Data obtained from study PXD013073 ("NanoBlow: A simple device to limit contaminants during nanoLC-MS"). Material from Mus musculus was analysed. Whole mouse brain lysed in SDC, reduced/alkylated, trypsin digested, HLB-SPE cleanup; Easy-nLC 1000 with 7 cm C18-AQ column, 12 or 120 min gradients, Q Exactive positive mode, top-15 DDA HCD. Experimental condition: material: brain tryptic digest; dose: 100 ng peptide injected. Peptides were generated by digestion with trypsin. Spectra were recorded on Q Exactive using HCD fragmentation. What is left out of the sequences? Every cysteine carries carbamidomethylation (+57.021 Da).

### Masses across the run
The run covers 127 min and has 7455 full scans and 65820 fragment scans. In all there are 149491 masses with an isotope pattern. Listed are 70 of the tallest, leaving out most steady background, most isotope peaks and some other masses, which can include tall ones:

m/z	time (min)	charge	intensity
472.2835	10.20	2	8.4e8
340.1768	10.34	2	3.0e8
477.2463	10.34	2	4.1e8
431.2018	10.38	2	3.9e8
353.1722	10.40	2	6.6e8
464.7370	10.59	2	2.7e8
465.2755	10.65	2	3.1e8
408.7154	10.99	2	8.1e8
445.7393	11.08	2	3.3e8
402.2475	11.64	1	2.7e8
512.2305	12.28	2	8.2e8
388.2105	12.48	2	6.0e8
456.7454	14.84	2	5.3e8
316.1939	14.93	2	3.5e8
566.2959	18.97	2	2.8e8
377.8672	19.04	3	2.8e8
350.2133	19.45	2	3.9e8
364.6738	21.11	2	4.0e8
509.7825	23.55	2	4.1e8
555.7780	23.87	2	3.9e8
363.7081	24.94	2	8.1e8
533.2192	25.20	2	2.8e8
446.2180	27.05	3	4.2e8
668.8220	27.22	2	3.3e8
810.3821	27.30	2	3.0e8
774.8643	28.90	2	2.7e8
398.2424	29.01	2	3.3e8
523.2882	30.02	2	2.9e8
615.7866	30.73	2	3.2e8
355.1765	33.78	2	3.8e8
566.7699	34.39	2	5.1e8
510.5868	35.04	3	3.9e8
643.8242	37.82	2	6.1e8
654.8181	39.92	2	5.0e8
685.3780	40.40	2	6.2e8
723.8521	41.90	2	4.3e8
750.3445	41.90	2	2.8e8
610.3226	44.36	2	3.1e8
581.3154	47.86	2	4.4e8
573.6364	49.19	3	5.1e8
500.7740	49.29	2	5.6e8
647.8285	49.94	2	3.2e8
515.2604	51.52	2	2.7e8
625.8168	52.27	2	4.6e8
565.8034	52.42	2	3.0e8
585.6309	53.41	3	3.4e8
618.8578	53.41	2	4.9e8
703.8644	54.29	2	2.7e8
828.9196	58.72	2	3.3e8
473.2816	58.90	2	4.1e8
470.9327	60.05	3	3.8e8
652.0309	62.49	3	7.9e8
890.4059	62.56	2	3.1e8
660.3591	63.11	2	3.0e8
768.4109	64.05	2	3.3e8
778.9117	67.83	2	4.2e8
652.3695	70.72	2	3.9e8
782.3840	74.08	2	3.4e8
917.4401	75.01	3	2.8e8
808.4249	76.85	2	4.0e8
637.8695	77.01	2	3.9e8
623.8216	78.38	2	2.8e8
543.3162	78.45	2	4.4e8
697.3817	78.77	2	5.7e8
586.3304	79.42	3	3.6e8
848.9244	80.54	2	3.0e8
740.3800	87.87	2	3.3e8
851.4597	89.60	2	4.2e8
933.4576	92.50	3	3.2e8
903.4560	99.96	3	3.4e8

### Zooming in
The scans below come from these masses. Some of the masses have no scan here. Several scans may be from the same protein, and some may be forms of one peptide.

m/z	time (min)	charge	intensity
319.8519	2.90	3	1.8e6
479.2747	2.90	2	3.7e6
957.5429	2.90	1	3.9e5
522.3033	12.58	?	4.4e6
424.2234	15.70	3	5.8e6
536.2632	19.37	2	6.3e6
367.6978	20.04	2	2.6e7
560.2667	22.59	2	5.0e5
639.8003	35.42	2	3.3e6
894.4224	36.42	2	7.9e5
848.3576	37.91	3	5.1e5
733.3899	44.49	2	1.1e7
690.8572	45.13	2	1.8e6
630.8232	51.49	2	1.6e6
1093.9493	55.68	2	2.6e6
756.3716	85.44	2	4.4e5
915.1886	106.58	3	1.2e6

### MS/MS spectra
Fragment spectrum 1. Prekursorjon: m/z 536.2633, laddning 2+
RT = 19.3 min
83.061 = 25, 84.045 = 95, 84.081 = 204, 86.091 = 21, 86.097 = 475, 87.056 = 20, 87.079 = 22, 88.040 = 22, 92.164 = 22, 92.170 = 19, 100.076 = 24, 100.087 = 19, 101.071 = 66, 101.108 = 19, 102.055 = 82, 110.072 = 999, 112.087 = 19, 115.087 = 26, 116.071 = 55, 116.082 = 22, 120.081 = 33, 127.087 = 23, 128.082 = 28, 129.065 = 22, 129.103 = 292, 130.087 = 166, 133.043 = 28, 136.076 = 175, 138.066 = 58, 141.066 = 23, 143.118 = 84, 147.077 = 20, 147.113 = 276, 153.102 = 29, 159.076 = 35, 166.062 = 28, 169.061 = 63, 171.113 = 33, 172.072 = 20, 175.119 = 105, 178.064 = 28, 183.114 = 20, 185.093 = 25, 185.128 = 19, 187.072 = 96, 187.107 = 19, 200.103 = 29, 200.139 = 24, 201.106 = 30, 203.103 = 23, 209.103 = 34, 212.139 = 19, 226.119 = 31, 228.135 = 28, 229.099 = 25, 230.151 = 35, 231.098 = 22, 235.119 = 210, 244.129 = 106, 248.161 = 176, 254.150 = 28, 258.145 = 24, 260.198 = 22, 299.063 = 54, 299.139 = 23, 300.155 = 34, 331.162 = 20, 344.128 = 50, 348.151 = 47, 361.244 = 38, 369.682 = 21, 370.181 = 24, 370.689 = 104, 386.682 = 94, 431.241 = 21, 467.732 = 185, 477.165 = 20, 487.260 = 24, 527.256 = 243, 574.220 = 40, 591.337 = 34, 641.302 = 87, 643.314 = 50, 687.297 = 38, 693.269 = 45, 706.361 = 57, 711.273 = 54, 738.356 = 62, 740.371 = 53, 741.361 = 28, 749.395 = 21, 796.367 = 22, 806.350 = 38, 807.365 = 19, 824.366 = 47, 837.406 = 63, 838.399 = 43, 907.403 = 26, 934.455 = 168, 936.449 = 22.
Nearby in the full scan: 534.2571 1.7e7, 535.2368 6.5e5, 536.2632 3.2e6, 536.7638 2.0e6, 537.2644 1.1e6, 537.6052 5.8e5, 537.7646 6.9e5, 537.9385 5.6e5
Sequences that fit: {"HPMDTEITK": "99%"}
Protein: AP-2 complex subunit alpha-2 (Ap2a2, P17427)
Matched peaks: [(84.045, "Imm-E-H2O"), (84.081, "Imm-K-NH3"), (86.097, "Imm-L/I"), (88.040, "Imm-D"), (101.108, "Imm-K"), (102.055, "Imm-E"), (110.072, "Imm-H"), (129.103, "y(1)-H2O"), (130.087, "y(1)-NH3"), (147.113, "y(1)"), (201.106, "int(PM-CO)"), (203.103, "int(TE-CO)"), (229.099, "int(PM)"), (230.151, "y(2)-H2O"), (231.098, "int(TE)"), (235.119, "b(2)"), (248.161, "y(2)"), (344.128, "int(PMD)"), (348.151, "b(3)-H2O"), (361.244, "y(3)"), (467.732, "y(8)^2"), (477.165, "int(MDTE)"), (527.256, "precursor-H2O^2"), (574.220, "int(PMDTE)"), (591.337, "y(5)"), (693.269, "b(6)-H2O"), (706.361, "y(6)"), (711.273, "b(6)"), (796.367, "a(7)"), (806.350, "b(7)-H2O"), (824.366, "b(7)"), (837.406, "y(7)"), (907.403, "b(8)-H2O"), (934.455, "y(8)")]

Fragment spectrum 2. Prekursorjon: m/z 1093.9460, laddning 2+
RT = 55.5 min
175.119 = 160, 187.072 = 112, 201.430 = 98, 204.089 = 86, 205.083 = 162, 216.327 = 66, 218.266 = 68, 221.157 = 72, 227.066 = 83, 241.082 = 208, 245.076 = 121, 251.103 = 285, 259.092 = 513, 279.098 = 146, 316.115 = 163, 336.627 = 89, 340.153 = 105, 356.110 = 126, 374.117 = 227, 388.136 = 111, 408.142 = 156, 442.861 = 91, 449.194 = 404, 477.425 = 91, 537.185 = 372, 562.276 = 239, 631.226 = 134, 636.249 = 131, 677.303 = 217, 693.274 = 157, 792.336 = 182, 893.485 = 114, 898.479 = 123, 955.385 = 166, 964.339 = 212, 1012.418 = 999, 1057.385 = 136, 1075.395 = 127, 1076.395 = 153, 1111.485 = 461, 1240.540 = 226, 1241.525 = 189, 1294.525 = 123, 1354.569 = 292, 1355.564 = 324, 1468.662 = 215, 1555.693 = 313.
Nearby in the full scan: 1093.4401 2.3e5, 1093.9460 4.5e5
Sequences that fit: {"EDEEESLN[Deamidated]EVGYDDIGGCR": "85%"}
Protein: Transitional endoplasmic reticulum ATPase (Vcp, Q01853)
Matched peaks: [(175.119, "y(1)"), (227.066, "b(2)-H2O"), (241.082, "int(EE-H2O)"), (245.076, "b(2)"), (251.103, "int(YD-CO)"), (259.092, "int(EE)"), (279.098, "int(YD)"), (356.110, "b(3)-H2O"), (374.117, "b(3)"), (388.136, "int(EEE)"), (449.194, "y(4)"), (562.276, "y(5)"), (677.303, "y(6)"), (792.336, "y(7)"), (955.385, "y(8)"), (1012.418, "y(9)"), (1076.395, "b(9)"), (1111.485, "y(10)"), (1240.540, "y(11)"), (1355.564, "y(12)"), (1468.662, "y(13)"), (1555.693, "y(14)")]

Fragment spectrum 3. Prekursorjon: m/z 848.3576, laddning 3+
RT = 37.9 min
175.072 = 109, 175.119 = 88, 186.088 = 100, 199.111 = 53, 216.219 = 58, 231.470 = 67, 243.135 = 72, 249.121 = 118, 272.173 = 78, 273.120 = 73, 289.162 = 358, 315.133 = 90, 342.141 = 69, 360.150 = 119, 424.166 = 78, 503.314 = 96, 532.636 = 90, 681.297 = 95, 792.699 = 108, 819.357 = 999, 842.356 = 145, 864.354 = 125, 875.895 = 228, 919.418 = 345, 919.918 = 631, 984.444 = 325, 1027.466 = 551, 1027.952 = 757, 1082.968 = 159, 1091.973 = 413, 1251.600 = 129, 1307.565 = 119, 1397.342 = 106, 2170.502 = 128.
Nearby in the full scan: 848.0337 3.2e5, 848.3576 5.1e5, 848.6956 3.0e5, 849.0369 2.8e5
Sequences that fit: {"SSGQESESIPEYTAEEEREDNR selected as M+1": "35%"}
Protein: Protein prune homolog 2 (Prune2, Q52KR3), if the peptide is right
Matched peaks: [(175.072, "b(2)"), (175.119, "y(1)"), (186.088, "int(GQ)"), (273.120, "int(SGQ)"), (289.162, "y(2)"), (342.141, "b(4)-H2O"), (360.150, "b(4)"), (819.357, "y(13)^2"), (842.356, "precursor-NH3^3"), (875.895, "y(14)^2"), (919.418, "y(15)^2"), (919.918, "y(15)^2 M+1"), (1082.968, "y(18)-H2O^2"), (1091.973, "y(18)^2")]

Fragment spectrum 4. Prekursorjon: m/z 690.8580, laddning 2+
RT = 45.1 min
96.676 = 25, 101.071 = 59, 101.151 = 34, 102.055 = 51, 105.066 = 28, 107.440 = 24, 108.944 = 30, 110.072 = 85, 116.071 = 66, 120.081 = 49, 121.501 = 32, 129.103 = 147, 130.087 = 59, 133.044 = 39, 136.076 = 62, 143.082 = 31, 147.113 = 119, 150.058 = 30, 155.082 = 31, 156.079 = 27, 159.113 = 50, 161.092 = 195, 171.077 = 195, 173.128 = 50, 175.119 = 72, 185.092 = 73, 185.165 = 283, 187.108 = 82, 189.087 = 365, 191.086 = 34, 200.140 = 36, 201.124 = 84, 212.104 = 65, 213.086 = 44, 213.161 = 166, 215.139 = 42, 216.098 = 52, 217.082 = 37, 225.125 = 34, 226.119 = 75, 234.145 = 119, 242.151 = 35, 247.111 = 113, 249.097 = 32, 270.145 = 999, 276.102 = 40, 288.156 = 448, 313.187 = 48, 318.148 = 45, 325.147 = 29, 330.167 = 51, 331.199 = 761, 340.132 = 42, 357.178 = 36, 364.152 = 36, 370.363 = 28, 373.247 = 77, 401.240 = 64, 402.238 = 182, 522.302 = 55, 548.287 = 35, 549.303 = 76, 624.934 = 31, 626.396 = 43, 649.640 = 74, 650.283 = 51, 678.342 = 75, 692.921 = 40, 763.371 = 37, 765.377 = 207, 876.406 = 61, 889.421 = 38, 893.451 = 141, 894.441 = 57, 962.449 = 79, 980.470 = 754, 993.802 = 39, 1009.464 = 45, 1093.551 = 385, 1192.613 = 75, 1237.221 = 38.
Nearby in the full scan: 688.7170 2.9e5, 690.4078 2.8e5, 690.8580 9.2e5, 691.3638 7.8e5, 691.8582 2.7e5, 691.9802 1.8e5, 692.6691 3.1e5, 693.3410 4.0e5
Sequences that fit: {"TSVISQSEFAPSK": "99%"}
Protein: Anillin (Anln, Q8K298)
Matched peaks: [(101.071, "Imm-Q"), (102.055, "Imm-E"), (120.081, "Imm-F"), (129.103, "y(1)-H2O"), (130.087, "y(1)-NH3"), (147.113, "y(1)"), (159.113, "int(SV-CO)"), (161.092, "a(2)"), (171.077, "b(2)-H2O"), (173.128, "int(IS-CO)"), (185.092, "int(PS)"), (185.165, "int(VI-CO)"), (187.108, "int(SV)"), (189.087, "b(2)"), (201.124, "int(IS)"), (213.161, "int(VI)"), (216.098, "int(SQ)"), (217.082, "int(SE)"), (234.145, "y(2)"), (270.145, "b(3)-H2O"), (288.156, "b(3)"), (313.187, "y(3)-H2O"), (331.199, "y(3)"), (364.152, "int(SEF)"), (373.247, "a(4)"), (401.240, "b(4)"), (402.238, "y(4)"), (549.303, "y(5)"), (678.342, "y(6)"), (765.377, "y(7)"), (876.406, "y(8)-NH3"), (962.449, "b(9)-NH3"), (980.470, "y(9)"), (1093.551, "y(10)"), (1192.613, "y(11)")]

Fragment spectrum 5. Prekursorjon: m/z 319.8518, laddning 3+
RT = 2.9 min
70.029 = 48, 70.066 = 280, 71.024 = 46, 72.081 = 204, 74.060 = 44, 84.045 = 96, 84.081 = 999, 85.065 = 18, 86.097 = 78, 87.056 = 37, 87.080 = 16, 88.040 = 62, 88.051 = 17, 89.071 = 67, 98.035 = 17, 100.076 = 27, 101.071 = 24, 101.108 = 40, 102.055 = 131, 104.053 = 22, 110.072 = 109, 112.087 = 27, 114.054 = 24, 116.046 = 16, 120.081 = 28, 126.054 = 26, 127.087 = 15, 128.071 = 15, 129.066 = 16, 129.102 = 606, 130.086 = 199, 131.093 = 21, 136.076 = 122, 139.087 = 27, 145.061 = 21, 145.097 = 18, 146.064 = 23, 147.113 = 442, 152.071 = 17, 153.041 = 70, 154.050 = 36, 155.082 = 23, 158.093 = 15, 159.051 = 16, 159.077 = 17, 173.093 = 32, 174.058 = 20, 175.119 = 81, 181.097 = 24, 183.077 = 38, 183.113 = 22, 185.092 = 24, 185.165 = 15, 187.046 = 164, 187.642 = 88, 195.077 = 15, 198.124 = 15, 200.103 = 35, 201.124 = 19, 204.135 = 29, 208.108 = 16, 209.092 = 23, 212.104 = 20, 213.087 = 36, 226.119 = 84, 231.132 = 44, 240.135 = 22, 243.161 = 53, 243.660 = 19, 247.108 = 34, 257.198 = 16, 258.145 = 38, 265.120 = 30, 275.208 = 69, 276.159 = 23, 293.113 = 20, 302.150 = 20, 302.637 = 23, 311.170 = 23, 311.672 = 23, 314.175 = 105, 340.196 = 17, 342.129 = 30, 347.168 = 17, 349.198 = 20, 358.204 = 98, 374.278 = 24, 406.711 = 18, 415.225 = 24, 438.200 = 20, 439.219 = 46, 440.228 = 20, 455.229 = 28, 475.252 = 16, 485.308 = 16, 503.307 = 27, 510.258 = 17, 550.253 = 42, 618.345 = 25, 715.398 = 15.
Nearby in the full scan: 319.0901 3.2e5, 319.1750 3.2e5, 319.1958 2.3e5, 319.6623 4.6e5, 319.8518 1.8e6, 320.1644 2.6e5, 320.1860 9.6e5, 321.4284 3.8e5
Sequences that fit: {"KNPDEVKK": "99%"}
Protein: Parvalbumin alpha (Pvalb, P32848)
Matched peaks: [(70.066, "Imm-P"), (72.081, "Imm-V"), (74.060, "y(1)^2"), (84.045, "Imm-E-H2O"), (84.081, "Imm-K-NH3"), (87.056, "Imm-N"), (88.040, "Imm-D"), (101.108, "a(1)"), (102.055, "Imm-E"), (129.102, "y(1)-H2O"), (130.086, "y(1)-NH3"), (147.113, "y(1)"), (187.642, "y(3)^2"), (226.119, "b(2)-NH3"), (243.161, "y(4)-H2O^2"), (243.660, "y(4)-H2O^2 M+1"), (257.198, "y(2)-H2O"), (275.208, "y(2)"), (314.175, "precursor-NH3^3"), (340.196, "b(3)"), (342.129, "int(PDE)"), (349.198, "y(6)-H2O^2"), (358.204, "y(6)^2"), (374.278, "y(3)"), (406.711, "y(7)-NH3^2"), (415.225, "y(7)^2"), (438.200, "b(4)-NH3"), (455.229, "b(4)"), (485.308, "y(4)-H2O"), (618.345, "y(5)"), (715.398, "y(6)")]

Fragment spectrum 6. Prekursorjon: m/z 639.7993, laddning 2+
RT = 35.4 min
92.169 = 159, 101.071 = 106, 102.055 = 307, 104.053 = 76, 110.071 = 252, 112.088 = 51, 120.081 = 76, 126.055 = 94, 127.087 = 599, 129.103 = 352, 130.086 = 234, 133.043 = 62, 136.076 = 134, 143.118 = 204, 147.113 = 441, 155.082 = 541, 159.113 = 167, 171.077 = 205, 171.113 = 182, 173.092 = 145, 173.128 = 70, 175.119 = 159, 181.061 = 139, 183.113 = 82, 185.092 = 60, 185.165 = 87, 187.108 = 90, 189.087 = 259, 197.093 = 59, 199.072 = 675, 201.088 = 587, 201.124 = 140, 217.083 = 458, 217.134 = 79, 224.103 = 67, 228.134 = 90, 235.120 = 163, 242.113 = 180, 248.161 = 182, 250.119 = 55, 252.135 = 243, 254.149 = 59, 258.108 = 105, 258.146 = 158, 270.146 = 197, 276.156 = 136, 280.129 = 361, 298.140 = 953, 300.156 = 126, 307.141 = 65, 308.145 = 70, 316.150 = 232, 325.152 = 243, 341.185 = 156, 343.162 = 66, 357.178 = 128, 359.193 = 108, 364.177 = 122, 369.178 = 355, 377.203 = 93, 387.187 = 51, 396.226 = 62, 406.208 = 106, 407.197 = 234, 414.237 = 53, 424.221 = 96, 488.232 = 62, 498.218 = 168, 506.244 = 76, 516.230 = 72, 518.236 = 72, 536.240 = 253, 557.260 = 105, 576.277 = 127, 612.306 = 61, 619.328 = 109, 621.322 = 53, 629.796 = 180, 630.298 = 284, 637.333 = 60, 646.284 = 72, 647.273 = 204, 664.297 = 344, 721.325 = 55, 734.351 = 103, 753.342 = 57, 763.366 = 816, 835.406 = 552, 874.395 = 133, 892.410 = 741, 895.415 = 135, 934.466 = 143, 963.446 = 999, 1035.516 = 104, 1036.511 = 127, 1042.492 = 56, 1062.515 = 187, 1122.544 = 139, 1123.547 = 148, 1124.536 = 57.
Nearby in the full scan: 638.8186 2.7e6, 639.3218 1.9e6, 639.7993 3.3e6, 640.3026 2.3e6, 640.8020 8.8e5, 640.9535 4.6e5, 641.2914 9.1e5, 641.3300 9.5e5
Sequences that fit: {"ESVAEVQEMEK": "99%"}
Protein: IQ motif and SEC7 domain-containing protein 1 (Iqsec1, Q8R0S2)
Matched peaks: [(101.071, "Imm-Q"), (102.055, "a(1)"), (104.053, "Imm-M"), (129.103, "y(1)-H2O"), (130.086, "y(1)-NH3"), (143.118, "int(VA-CO)"), (147.113, "y(1)"), (159.113, "int(SV-CO)"), (171.113, "int(VA)"), (173.092, "int(AE-CO)"), (187.108, "int(SV)"), (189.087, "a(2)"), (199.072, "b(2)-H2O"), (201.088, "int(AE)"), (217.083, "b(2)"), (228.134, "int(VQ)"), (258.108, "int(QE)"), (258.146, "y(2)-H2O"), (276.156, "y(2)"), (298.140, "b(3)-H2O"), (300.156, "int(VAE)"), (316.150, "b(3)"), (357.178, "int(EVQ)"), (359.193, "a(4)"), (369.178, "b(4)-H2O"), (387.187, "b(4)"), (407.197, "y(3)"), (488.232, "a(5)"), (498.218, "b(5)-H2O"), (516.230, "b(5)"), (536.240, "y(4)"), (646.284, "y(5)-H2O"), (647.273, "y(5)-NH3"), (664.297, "y(5)"), (763.366, "y(6)"), (874.395, "y(7)-H2O"), (892.410, "y(7)"), (963.446, "y(8)"), (1062.515, "y(9)")]

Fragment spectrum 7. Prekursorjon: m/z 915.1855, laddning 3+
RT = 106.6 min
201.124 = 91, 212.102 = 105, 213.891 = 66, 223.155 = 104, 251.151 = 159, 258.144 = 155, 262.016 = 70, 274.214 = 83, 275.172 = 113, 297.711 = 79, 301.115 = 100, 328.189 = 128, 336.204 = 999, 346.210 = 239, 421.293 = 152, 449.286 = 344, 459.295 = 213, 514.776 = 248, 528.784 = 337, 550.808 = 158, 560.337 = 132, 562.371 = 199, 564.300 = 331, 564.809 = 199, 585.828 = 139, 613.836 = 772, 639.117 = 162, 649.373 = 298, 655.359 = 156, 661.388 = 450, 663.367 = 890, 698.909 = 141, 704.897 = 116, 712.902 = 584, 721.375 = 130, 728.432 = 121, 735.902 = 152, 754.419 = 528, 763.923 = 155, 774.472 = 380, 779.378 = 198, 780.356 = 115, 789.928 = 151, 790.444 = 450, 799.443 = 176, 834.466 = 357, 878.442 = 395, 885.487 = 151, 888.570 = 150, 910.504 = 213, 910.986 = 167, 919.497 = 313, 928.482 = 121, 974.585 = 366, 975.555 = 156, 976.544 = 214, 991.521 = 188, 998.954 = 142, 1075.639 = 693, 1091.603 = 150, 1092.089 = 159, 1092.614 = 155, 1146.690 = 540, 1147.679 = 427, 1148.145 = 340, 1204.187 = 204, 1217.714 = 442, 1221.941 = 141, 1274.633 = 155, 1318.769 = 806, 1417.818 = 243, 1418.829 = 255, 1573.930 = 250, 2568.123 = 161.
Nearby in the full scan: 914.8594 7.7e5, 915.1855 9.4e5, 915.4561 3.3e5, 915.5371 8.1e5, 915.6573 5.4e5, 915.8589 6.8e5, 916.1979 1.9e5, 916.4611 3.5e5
Sequences that fit: {"VVHLLNDQHLGVVTAATSLITTLAQK selected as M+1": "35%"}
Protein: AP-2 complex subunit alpha-2 (Ap2a2, P17427), if the peptide is right
Matched peaks: [(201.124, "int(VT)"), (223.155, "int(HL-CO)"), (251.151, "int(HL)"), (258.144, "y(2)-NH3"), (275.172, "y(2)"), (336.204, "b(3)"), (346.210, "y(3)"), (421.293, "a(4)"), (449.286, "b(4)"), (459.295, "y(4)"), (528.784, "b(9)^2"), (560.337, "y(5)"), (562.371, "b(5)"), (613.836, "b(11)^2"), (661.388, "y(6)"), (663.367, "b(12)^2"), (712.902, "b(13)^2"), (754.419, "b(14)-H2O^2"), (774.472, "y(7)"), (789.928, "b(15)-H2O^2"), (790.444, "b(15)-NH3^2"), (834.466, "b(16)^2"), (919.497, "b(8)"), (974.585, "y(9)"), (976.544, "y(19)^2"), (1075.639, "y(10)"), (1146.690, "y(11)"), (1204.187, "y(23)^2"), (1217.714, "y(12)"), (1318.769, "y(13)"), (1417.818, "y(14)"), (1418.829, "y(14) M+1"), (1573.930, "y(16)")]

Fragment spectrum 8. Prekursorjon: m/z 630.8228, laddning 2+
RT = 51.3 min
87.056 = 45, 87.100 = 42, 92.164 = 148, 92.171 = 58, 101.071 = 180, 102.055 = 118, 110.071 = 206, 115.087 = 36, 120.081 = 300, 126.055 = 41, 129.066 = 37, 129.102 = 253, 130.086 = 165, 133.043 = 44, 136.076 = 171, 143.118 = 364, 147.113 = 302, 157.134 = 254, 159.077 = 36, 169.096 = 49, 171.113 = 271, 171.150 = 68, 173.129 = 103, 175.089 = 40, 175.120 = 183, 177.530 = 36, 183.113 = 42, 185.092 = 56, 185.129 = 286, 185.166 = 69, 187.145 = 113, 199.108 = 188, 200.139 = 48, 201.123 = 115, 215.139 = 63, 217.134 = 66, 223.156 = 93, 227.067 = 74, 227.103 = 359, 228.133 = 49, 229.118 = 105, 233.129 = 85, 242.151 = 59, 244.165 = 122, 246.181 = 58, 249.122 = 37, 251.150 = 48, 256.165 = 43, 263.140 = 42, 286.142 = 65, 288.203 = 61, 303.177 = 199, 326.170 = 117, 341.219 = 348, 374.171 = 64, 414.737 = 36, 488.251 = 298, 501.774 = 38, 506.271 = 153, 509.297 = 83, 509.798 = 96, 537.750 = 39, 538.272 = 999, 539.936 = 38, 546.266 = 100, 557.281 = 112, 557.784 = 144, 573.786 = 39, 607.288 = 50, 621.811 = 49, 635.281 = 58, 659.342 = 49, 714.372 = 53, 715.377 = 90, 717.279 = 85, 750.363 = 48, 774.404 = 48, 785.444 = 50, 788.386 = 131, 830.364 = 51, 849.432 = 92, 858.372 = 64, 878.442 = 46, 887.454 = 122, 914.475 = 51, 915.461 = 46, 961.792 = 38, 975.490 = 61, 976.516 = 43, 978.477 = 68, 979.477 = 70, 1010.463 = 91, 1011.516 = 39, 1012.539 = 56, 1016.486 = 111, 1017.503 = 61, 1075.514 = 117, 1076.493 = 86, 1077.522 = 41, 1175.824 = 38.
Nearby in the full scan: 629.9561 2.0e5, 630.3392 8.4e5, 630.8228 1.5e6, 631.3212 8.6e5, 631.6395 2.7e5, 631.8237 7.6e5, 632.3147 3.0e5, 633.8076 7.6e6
Sequences that fit: {"FPEVELQDQR": "90%", "GLDPYNM[Oxidation]LPPK": "5%"}
Protein: Isoform 1 of Serine/threonine-protein kinase B-raf (Braf, P28028-1)
Matched peaks (top candidate): [(101.071, "Imm-Q"), (102.055, "Imm-E"), (120.081, "Imm-F"), (175.120, "y(1)"), (217.134, "a(2)"), (303.177, "y(2)"), (374.171, "b(3)"), (546.266, "y(4)"), (557.281, "y(9)^2"), (557.784, "y(9)^2 M+1"), (621.811, "precursor-H2O^2"), (659.342, "y(5)"), (715.377, "b(6)"), (788.386, "y(6)"), (887.454, "y(7)"), (1016.486, "y(8)")]

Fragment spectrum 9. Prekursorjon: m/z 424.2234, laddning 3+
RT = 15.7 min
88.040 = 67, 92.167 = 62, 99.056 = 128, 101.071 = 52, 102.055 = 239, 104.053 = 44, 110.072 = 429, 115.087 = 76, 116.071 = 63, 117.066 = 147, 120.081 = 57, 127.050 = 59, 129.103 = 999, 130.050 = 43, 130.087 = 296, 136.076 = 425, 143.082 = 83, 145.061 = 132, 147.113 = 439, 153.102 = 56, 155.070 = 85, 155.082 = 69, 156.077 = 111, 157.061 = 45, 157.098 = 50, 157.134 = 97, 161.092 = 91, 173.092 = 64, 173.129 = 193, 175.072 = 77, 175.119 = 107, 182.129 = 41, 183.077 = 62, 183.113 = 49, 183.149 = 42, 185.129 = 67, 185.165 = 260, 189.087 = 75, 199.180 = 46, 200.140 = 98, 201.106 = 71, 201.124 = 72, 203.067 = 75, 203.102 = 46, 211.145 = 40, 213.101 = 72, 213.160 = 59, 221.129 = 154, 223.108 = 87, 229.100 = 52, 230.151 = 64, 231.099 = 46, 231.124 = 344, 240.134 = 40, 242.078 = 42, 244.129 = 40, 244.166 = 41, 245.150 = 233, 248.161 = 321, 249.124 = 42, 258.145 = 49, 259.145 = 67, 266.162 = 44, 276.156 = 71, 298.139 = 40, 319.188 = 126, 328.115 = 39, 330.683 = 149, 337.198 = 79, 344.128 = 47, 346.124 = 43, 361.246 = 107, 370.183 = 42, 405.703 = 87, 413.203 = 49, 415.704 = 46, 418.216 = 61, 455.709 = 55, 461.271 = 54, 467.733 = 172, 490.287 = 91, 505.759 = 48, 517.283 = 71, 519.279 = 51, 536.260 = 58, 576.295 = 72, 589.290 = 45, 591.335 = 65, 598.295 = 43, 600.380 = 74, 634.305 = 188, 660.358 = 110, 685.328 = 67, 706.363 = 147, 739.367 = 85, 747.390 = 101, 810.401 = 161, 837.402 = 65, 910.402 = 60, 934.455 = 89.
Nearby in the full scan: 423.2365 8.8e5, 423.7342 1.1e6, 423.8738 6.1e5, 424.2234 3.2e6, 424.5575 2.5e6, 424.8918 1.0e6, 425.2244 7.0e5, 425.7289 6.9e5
Compared with scan 1, this peptide measures about 199.14 Da heavier. The peaks in common include that scan's y(1), y(2), y(3), y(5), y(6), y(7), y(8) and y(8)^2. Moved by the same mass: that scan's b(6) to 910.402 (b(8) here).
Sequences that fit: {"AKHPMDTEITK": "99%"}
Protein: AP-2 complex subunit alpha-2 (Ap2a2, P17427)
Matched peaks: [(88.040, "Imm-D"), (102.055, "Imm-E"), (104.053, "Imm-M"), (110.072, "Imm-H"), (116.071, "y(2)-NH3^2"), (129.103, "y(1)-H2O"), (130.087, "y(1)-NH3"), (147.113, "y(1)"), (182.129, "b(2)-H2O"), (183.113, "b(2)-NH3"), (200.140, "b(2)"), (230.151, "y(2)-H2O"), (248.161, "y(2)"), (319.188, "b(3)-H2O"), (328.115, "int(DTE-H2O)"), (337.198, "b(3)"), (344.128, "int(PMD)"), (346.124, "int(DTE)"), (361.246, "y(3)"), (418.216, "precursor-H2O^3"), (455.709, "b(8)^2"), (467.733, "y(8)^2"), (490.287, "y(4)"), (536.260, "y(9)^2"), (591.335, "y(5)"), (706.363, "y(6)"), (837.402, "y(7)"), (910.402, "b(8)"), (934.455, "y(8)")]

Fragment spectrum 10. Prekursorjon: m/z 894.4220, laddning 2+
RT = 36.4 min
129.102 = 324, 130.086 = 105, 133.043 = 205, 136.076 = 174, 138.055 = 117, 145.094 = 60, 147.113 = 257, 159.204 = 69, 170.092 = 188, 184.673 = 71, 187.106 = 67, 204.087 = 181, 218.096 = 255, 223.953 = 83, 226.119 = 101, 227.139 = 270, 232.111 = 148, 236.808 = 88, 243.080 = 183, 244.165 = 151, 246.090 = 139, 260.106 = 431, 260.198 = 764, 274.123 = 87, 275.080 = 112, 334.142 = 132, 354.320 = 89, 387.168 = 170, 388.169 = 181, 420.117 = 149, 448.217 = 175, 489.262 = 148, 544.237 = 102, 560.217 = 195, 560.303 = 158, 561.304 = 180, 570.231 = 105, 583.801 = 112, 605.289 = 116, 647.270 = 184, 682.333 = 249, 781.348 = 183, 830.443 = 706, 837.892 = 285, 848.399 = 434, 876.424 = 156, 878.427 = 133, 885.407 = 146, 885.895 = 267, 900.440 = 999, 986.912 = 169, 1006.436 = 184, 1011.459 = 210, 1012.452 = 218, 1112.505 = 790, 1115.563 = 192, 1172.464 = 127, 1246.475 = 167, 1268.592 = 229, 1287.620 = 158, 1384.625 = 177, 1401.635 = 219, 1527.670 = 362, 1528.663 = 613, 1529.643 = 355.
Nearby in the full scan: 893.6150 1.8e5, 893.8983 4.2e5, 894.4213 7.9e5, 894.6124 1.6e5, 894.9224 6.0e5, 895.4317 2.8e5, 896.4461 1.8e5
Sequences that fit: {"[Acetyl]-ALCNGDSKPENAGGDLK": "99%"}
Protein: GMP synthase [glutamine-hydrolyzing] (Gmps, Q3THK7)
Matched peaks: [(129.102, "y(1)-H2O"), (130.086, "y(1)-NH3"), (133.043, "Imm-C(cam)"), (147.113, "y(1)"), (227.139, "b(2)"), (260.198, "y(2)"), (387.168, "b(3)"), (489.262, "y(5)"), (560.303, "y(6)"), (781.348, "y(15)^2"), (837.892, "y(16)^2"), (885.407, "precursor-H2O^2"), (885.895, "precursor-NH3^2"), (900.440, "y(9)"), (1115.563, "y(11)"), (1287.620, "y(13)"), (1384.625, "y(14)-NH3")]

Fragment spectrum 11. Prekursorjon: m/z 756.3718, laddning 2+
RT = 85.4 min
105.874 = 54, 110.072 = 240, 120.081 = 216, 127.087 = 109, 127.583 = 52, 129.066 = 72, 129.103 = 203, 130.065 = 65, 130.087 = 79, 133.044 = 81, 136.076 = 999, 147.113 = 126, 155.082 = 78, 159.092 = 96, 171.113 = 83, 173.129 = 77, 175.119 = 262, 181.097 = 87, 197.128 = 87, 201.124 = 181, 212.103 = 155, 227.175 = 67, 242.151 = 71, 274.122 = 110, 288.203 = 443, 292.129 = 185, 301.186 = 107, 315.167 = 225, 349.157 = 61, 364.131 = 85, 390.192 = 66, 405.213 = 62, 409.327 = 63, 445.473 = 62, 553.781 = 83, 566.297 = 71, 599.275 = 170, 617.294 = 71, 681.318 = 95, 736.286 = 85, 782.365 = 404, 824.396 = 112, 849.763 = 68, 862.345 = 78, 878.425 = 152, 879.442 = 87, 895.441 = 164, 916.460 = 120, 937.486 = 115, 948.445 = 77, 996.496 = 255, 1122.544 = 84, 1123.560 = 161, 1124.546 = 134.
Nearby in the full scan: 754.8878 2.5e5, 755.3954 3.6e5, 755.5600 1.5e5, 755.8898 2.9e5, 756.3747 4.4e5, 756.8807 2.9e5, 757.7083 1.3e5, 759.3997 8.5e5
Sequences that fit: {"[Gln->pyro-Glu]-QLYQTLTDYDIR": "99%"}
Protein: Casein kinase II subunit alpha (Csnk2a1, Q60737)
Matched peaks: [(136.076, "Imm-Y"), (175.119, "y(1)"), (197.128, "a(2)"), (288.203, "y(2)"), (292.129, "int(YQ)"), (405.213, "int(LYQ)"), (553.781, "y(9)-H2O^2"), (566.297, "y(4)"), (599.275, "b(5)-H2O"), (617.294, "b(5)"), (681.318, "y(5)"), (782.365, "y(6)"), (878.425, "y(7)-NH3"), (895.441, "y(7)"), (996.496, "y(8)"), (1124.546, "y(9)")]

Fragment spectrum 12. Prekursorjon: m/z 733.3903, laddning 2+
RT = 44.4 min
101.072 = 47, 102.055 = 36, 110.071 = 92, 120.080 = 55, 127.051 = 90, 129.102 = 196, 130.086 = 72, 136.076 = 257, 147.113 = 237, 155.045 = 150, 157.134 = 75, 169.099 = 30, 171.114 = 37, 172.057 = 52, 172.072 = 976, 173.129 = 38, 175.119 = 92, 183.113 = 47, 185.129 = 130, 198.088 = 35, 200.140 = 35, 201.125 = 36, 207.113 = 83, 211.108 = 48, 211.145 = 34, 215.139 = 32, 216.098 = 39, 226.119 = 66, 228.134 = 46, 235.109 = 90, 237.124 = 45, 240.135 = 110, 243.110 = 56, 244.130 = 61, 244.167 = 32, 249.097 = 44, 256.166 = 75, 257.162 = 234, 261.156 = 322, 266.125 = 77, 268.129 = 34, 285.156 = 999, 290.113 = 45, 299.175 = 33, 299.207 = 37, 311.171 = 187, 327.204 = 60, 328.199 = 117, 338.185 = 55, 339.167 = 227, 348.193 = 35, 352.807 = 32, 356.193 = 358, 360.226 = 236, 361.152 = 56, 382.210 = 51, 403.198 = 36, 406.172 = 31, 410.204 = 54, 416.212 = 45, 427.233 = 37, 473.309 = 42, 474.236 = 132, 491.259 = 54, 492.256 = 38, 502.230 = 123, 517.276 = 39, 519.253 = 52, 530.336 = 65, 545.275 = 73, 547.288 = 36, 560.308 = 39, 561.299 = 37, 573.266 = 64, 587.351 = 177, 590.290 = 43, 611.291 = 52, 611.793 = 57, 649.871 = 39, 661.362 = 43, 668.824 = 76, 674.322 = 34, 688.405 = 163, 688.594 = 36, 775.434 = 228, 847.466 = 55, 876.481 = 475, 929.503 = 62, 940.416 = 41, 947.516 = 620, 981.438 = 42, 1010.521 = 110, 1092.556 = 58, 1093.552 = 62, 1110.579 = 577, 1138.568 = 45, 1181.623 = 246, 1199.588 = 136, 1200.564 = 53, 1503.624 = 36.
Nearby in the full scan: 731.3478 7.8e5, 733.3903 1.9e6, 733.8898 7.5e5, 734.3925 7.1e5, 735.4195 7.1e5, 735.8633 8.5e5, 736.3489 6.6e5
Sequences that fit: {"GNLAYATSTGGIVNK": "98%"}
Protein: Isoaspartyl peptidase/L-asparaginase (Asrgl1, Q8C0M9)
Matched peaks: [(129.102, "y(1)-H2O"), (130.086, "y(1)-NH3"), (136.076, "Imm-Y"), (147.113, "y(1)"), (155.045, "b(2)-NH3"), (157.134, "int(LA-CO)"), (171.114, "int(GI)"), (172.072, "b(2)"), (185.129, "int(LA)"), (198.088, "int(TGG-H2O)"), (200.140, "int(NL-CO)"), (207.113, "int(AY-CO)"), (216.098, "int(TGG)"), (228.134, "int(NL)"), (235.109, "int(AY)"), (244.130, "y(2)-NH3"), (257.162, "a(3)"), (261.156, "y(2)"), (268.129, "b(3)-NH3"), (285.156, "b(3)"), (327.204, "int(IVN)"), (328.199, "a(4)"), (338.185, "b(4)-H2O"), (339.167, "b(4)-NH3"), (348.193, "int(LAY)"), (356.193, "b(4)"), (360.226, "y(3)"), (473.309, "y(4)"), (491.259, "a(5)"), (502.230, "b(5)-NH3"), (519.253, "b(5)"), (530.336, "y(5)"), (573.266, "b(6)-NH3"), (587.351, "y(6)"), (590.290, "b(6)"), (674.322, "b(7)-NH3"), (688.405, "y(7)"), (775.434, "y(8)"), (876.481, "y(9)"), (929.503, "y(10)-H2O"), (947.516, "y(10)"), (1093.552, "y(11)-NH3"), (1110.579, "y(11)"), (1181.623, "y(12)")]

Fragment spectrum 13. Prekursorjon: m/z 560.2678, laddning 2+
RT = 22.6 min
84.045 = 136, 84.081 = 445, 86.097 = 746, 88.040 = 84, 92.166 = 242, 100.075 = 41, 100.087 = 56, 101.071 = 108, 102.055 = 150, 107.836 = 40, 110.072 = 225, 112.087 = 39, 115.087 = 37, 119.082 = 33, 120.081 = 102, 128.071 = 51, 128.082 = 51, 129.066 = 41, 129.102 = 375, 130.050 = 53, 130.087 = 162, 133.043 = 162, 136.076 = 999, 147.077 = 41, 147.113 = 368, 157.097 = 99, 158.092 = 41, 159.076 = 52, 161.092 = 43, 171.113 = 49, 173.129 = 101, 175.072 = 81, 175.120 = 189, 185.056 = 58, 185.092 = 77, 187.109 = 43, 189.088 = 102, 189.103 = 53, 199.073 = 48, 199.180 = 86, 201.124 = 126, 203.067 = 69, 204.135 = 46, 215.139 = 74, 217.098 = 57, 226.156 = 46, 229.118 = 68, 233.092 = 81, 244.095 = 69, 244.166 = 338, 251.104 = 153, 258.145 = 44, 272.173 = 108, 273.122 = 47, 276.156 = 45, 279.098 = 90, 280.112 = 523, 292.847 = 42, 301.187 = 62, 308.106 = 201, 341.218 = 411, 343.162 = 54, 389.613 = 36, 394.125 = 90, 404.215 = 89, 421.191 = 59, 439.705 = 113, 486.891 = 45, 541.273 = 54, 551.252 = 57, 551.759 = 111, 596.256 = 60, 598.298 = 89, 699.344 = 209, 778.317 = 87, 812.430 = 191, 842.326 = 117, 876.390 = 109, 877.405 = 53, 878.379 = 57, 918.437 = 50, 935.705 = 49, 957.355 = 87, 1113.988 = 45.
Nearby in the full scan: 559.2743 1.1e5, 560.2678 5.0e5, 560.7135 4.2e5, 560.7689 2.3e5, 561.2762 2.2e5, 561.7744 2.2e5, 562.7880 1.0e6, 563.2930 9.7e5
Sequences that fit: {"CFLTGHGAEK": "99%"}
Protein: Isoaspartyl peptidase/L-asparaginase (Asrgl1, Q8C0M9)
Matched peaks: [(84.045, "Imm-E-H2O"), (84.081, "Imm-K-NH3"), (86.097, "Imm-L/I"), (102.055, "Imm-E"), (110.072, "Imm-H"), (120.081, "Imm-F"), (129.102, "y(1)-H2O"), (130.087, "y(1)-NH3"), (133.043, "a(1)"), (147.113, "y(1)"), (258.145, "y(2)-H2O"), (276.156, "y(2)"), (280.112, "a(2)"), (308.106, "b(2)"), (404.215, "y(4)"), (421.191, "b(3)"), (541.273, "y(5)"), (551.759, "precursor-NH3^2"), (598.298, "y(6)"), (699.344, "y(7)"), (812.430, "y(8)")]

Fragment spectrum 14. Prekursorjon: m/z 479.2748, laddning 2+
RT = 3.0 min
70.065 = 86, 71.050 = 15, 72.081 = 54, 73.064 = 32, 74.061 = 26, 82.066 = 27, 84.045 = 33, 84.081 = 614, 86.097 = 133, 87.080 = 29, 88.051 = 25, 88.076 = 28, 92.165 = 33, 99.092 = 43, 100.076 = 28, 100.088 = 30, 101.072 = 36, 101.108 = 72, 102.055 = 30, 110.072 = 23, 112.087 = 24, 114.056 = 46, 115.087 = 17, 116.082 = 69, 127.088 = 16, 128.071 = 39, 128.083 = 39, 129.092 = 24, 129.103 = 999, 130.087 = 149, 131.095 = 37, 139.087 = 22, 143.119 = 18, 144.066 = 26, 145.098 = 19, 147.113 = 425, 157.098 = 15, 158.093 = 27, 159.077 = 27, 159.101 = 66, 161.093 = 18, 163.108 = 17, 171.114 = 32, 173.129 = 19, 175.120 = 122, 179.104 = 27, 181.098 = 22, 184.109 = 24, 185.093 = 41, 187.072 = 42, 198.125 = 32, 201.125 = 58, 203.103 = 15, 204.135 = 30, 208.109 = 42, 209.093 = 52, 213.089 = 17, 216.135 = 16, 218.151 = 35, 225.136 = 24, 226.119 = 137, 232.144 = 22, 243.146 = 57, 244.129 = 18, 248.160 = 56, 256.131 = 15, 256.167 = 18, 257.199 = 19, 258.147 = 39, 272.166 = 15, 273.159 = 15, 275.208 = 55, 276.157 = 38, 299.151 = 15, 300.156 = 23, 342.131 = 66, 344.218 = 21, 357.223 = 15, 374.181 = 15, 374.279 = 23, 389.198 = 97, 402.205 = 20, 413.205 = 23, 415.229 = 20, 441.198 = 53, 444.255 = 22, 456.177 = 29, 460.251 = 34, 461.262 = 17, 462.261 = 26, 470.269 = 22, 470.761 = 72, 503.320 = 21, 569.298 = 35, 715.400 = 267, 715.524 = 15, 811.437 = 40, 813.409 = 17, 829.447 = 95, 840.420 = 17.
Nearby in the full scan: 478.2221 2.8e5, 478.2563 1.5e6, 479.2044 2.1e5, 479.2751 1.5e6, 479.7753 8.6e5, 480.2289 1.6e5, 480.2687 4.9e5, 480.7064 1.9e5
Same neutral mass as scan 5, in a different charge state and at about the same time. Recurring here: that scan's y(1), y(2), y(3), y(6) and y(7)^2.
Sequences that fit: {"KNPDEVKK": "99%"}
Protein: Parvalbumin alpha (Pvalb, P32848)
Matched peaks: [(70.065, "Imm-P"), (72.081, "Imm-V"), (84.045, "Imm-E-H2O"), (84.081, "Imm-K-NH3"), (101.108, "a(1)"), (102.055, "Imm-E"), (129.103, "y(1)-H2O"), (130.087, "y(1)-NH3"), (147.113, "y(1)"), (225.136, "b(2)-H2O"), (226.119, "b(2)-NH3"), (243.146, "b(2)"), (257.199, "y(2)-H2O"), (275.208, "y(2)"), (342.131, "int(PDE)"), (374.279, "y(3)"), (415.229, "y(7)^2"), (441.198, "int(PDEV)"), (456.177, "int(NPDE)"), (470.269, "precursor-H2O^2"), (470.761, "precursor-NH3^2"), (503.320, "y(4)"), (569.298, "int(PDEVK)"), (715.400, "y(6)"), (811.437, "b(7)"), (829.447, "y(7)")]

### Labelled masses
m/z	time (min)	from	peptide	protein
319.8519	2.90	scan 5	KNPDEVKK	Pvalb
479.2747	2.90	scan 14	KNPDEVKK	Pvalb
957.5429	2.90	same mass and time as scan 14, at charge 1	KNPDEVKK	Pvalb
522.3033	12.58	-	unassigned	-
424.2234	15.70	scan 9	AKHPMDTEITK	Ap2a2
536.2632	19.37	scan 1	HPMDTEITK	Ap2a2
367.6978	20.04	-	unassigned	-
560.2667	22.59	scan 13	CFLTGHGAEK	Asrgl1
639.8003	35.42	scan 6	ESVAEVQEMEK	Iqsec1
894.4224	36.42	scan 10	[Acetyl]-ALCNGDSKPENAGGDLK	Gmps
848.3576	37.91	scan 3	SSGQESESIPEYTAEEEREDNR selected as M+1 (only a guess)	Prune2, if the peptide is right
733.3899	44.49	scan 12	GNLAYATSTGGIVNK	Asrgl1
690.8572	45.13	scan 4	TSVISQSEFAPSK	Anln
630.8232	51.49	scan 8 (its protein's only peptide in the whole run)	FPEVELQDQR	Braf (rests on one peptide)
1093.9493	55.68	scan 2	EDEEESLN[Deamidated]EVGYDDIGGCR	Vcp
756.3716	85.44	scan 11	[Gln->pyro-Glu]-QLYQTLTDYDIR	Csnk2a1
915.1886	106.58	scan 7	VVHLLNDQHLGVVTAATSLITTLAQK selected as M+1 (only a guess)	Ap2a2, if the peptide is right

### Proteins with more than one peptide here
- Scans 1 and 9: 2 peptides of AP-2 complex subunit alpha-2 (Ap2a2, P17427). These scans cover residues 856-866 of its 938 residues. Scan 7 may belong here too.
- Scans 12 and 13: 2 peptides of Isoaspartyl peptidase/L-asparaginase (Asrgl1, Q8C0M9). These scans cover residues 132-141 and 195-209 of its 326 residues.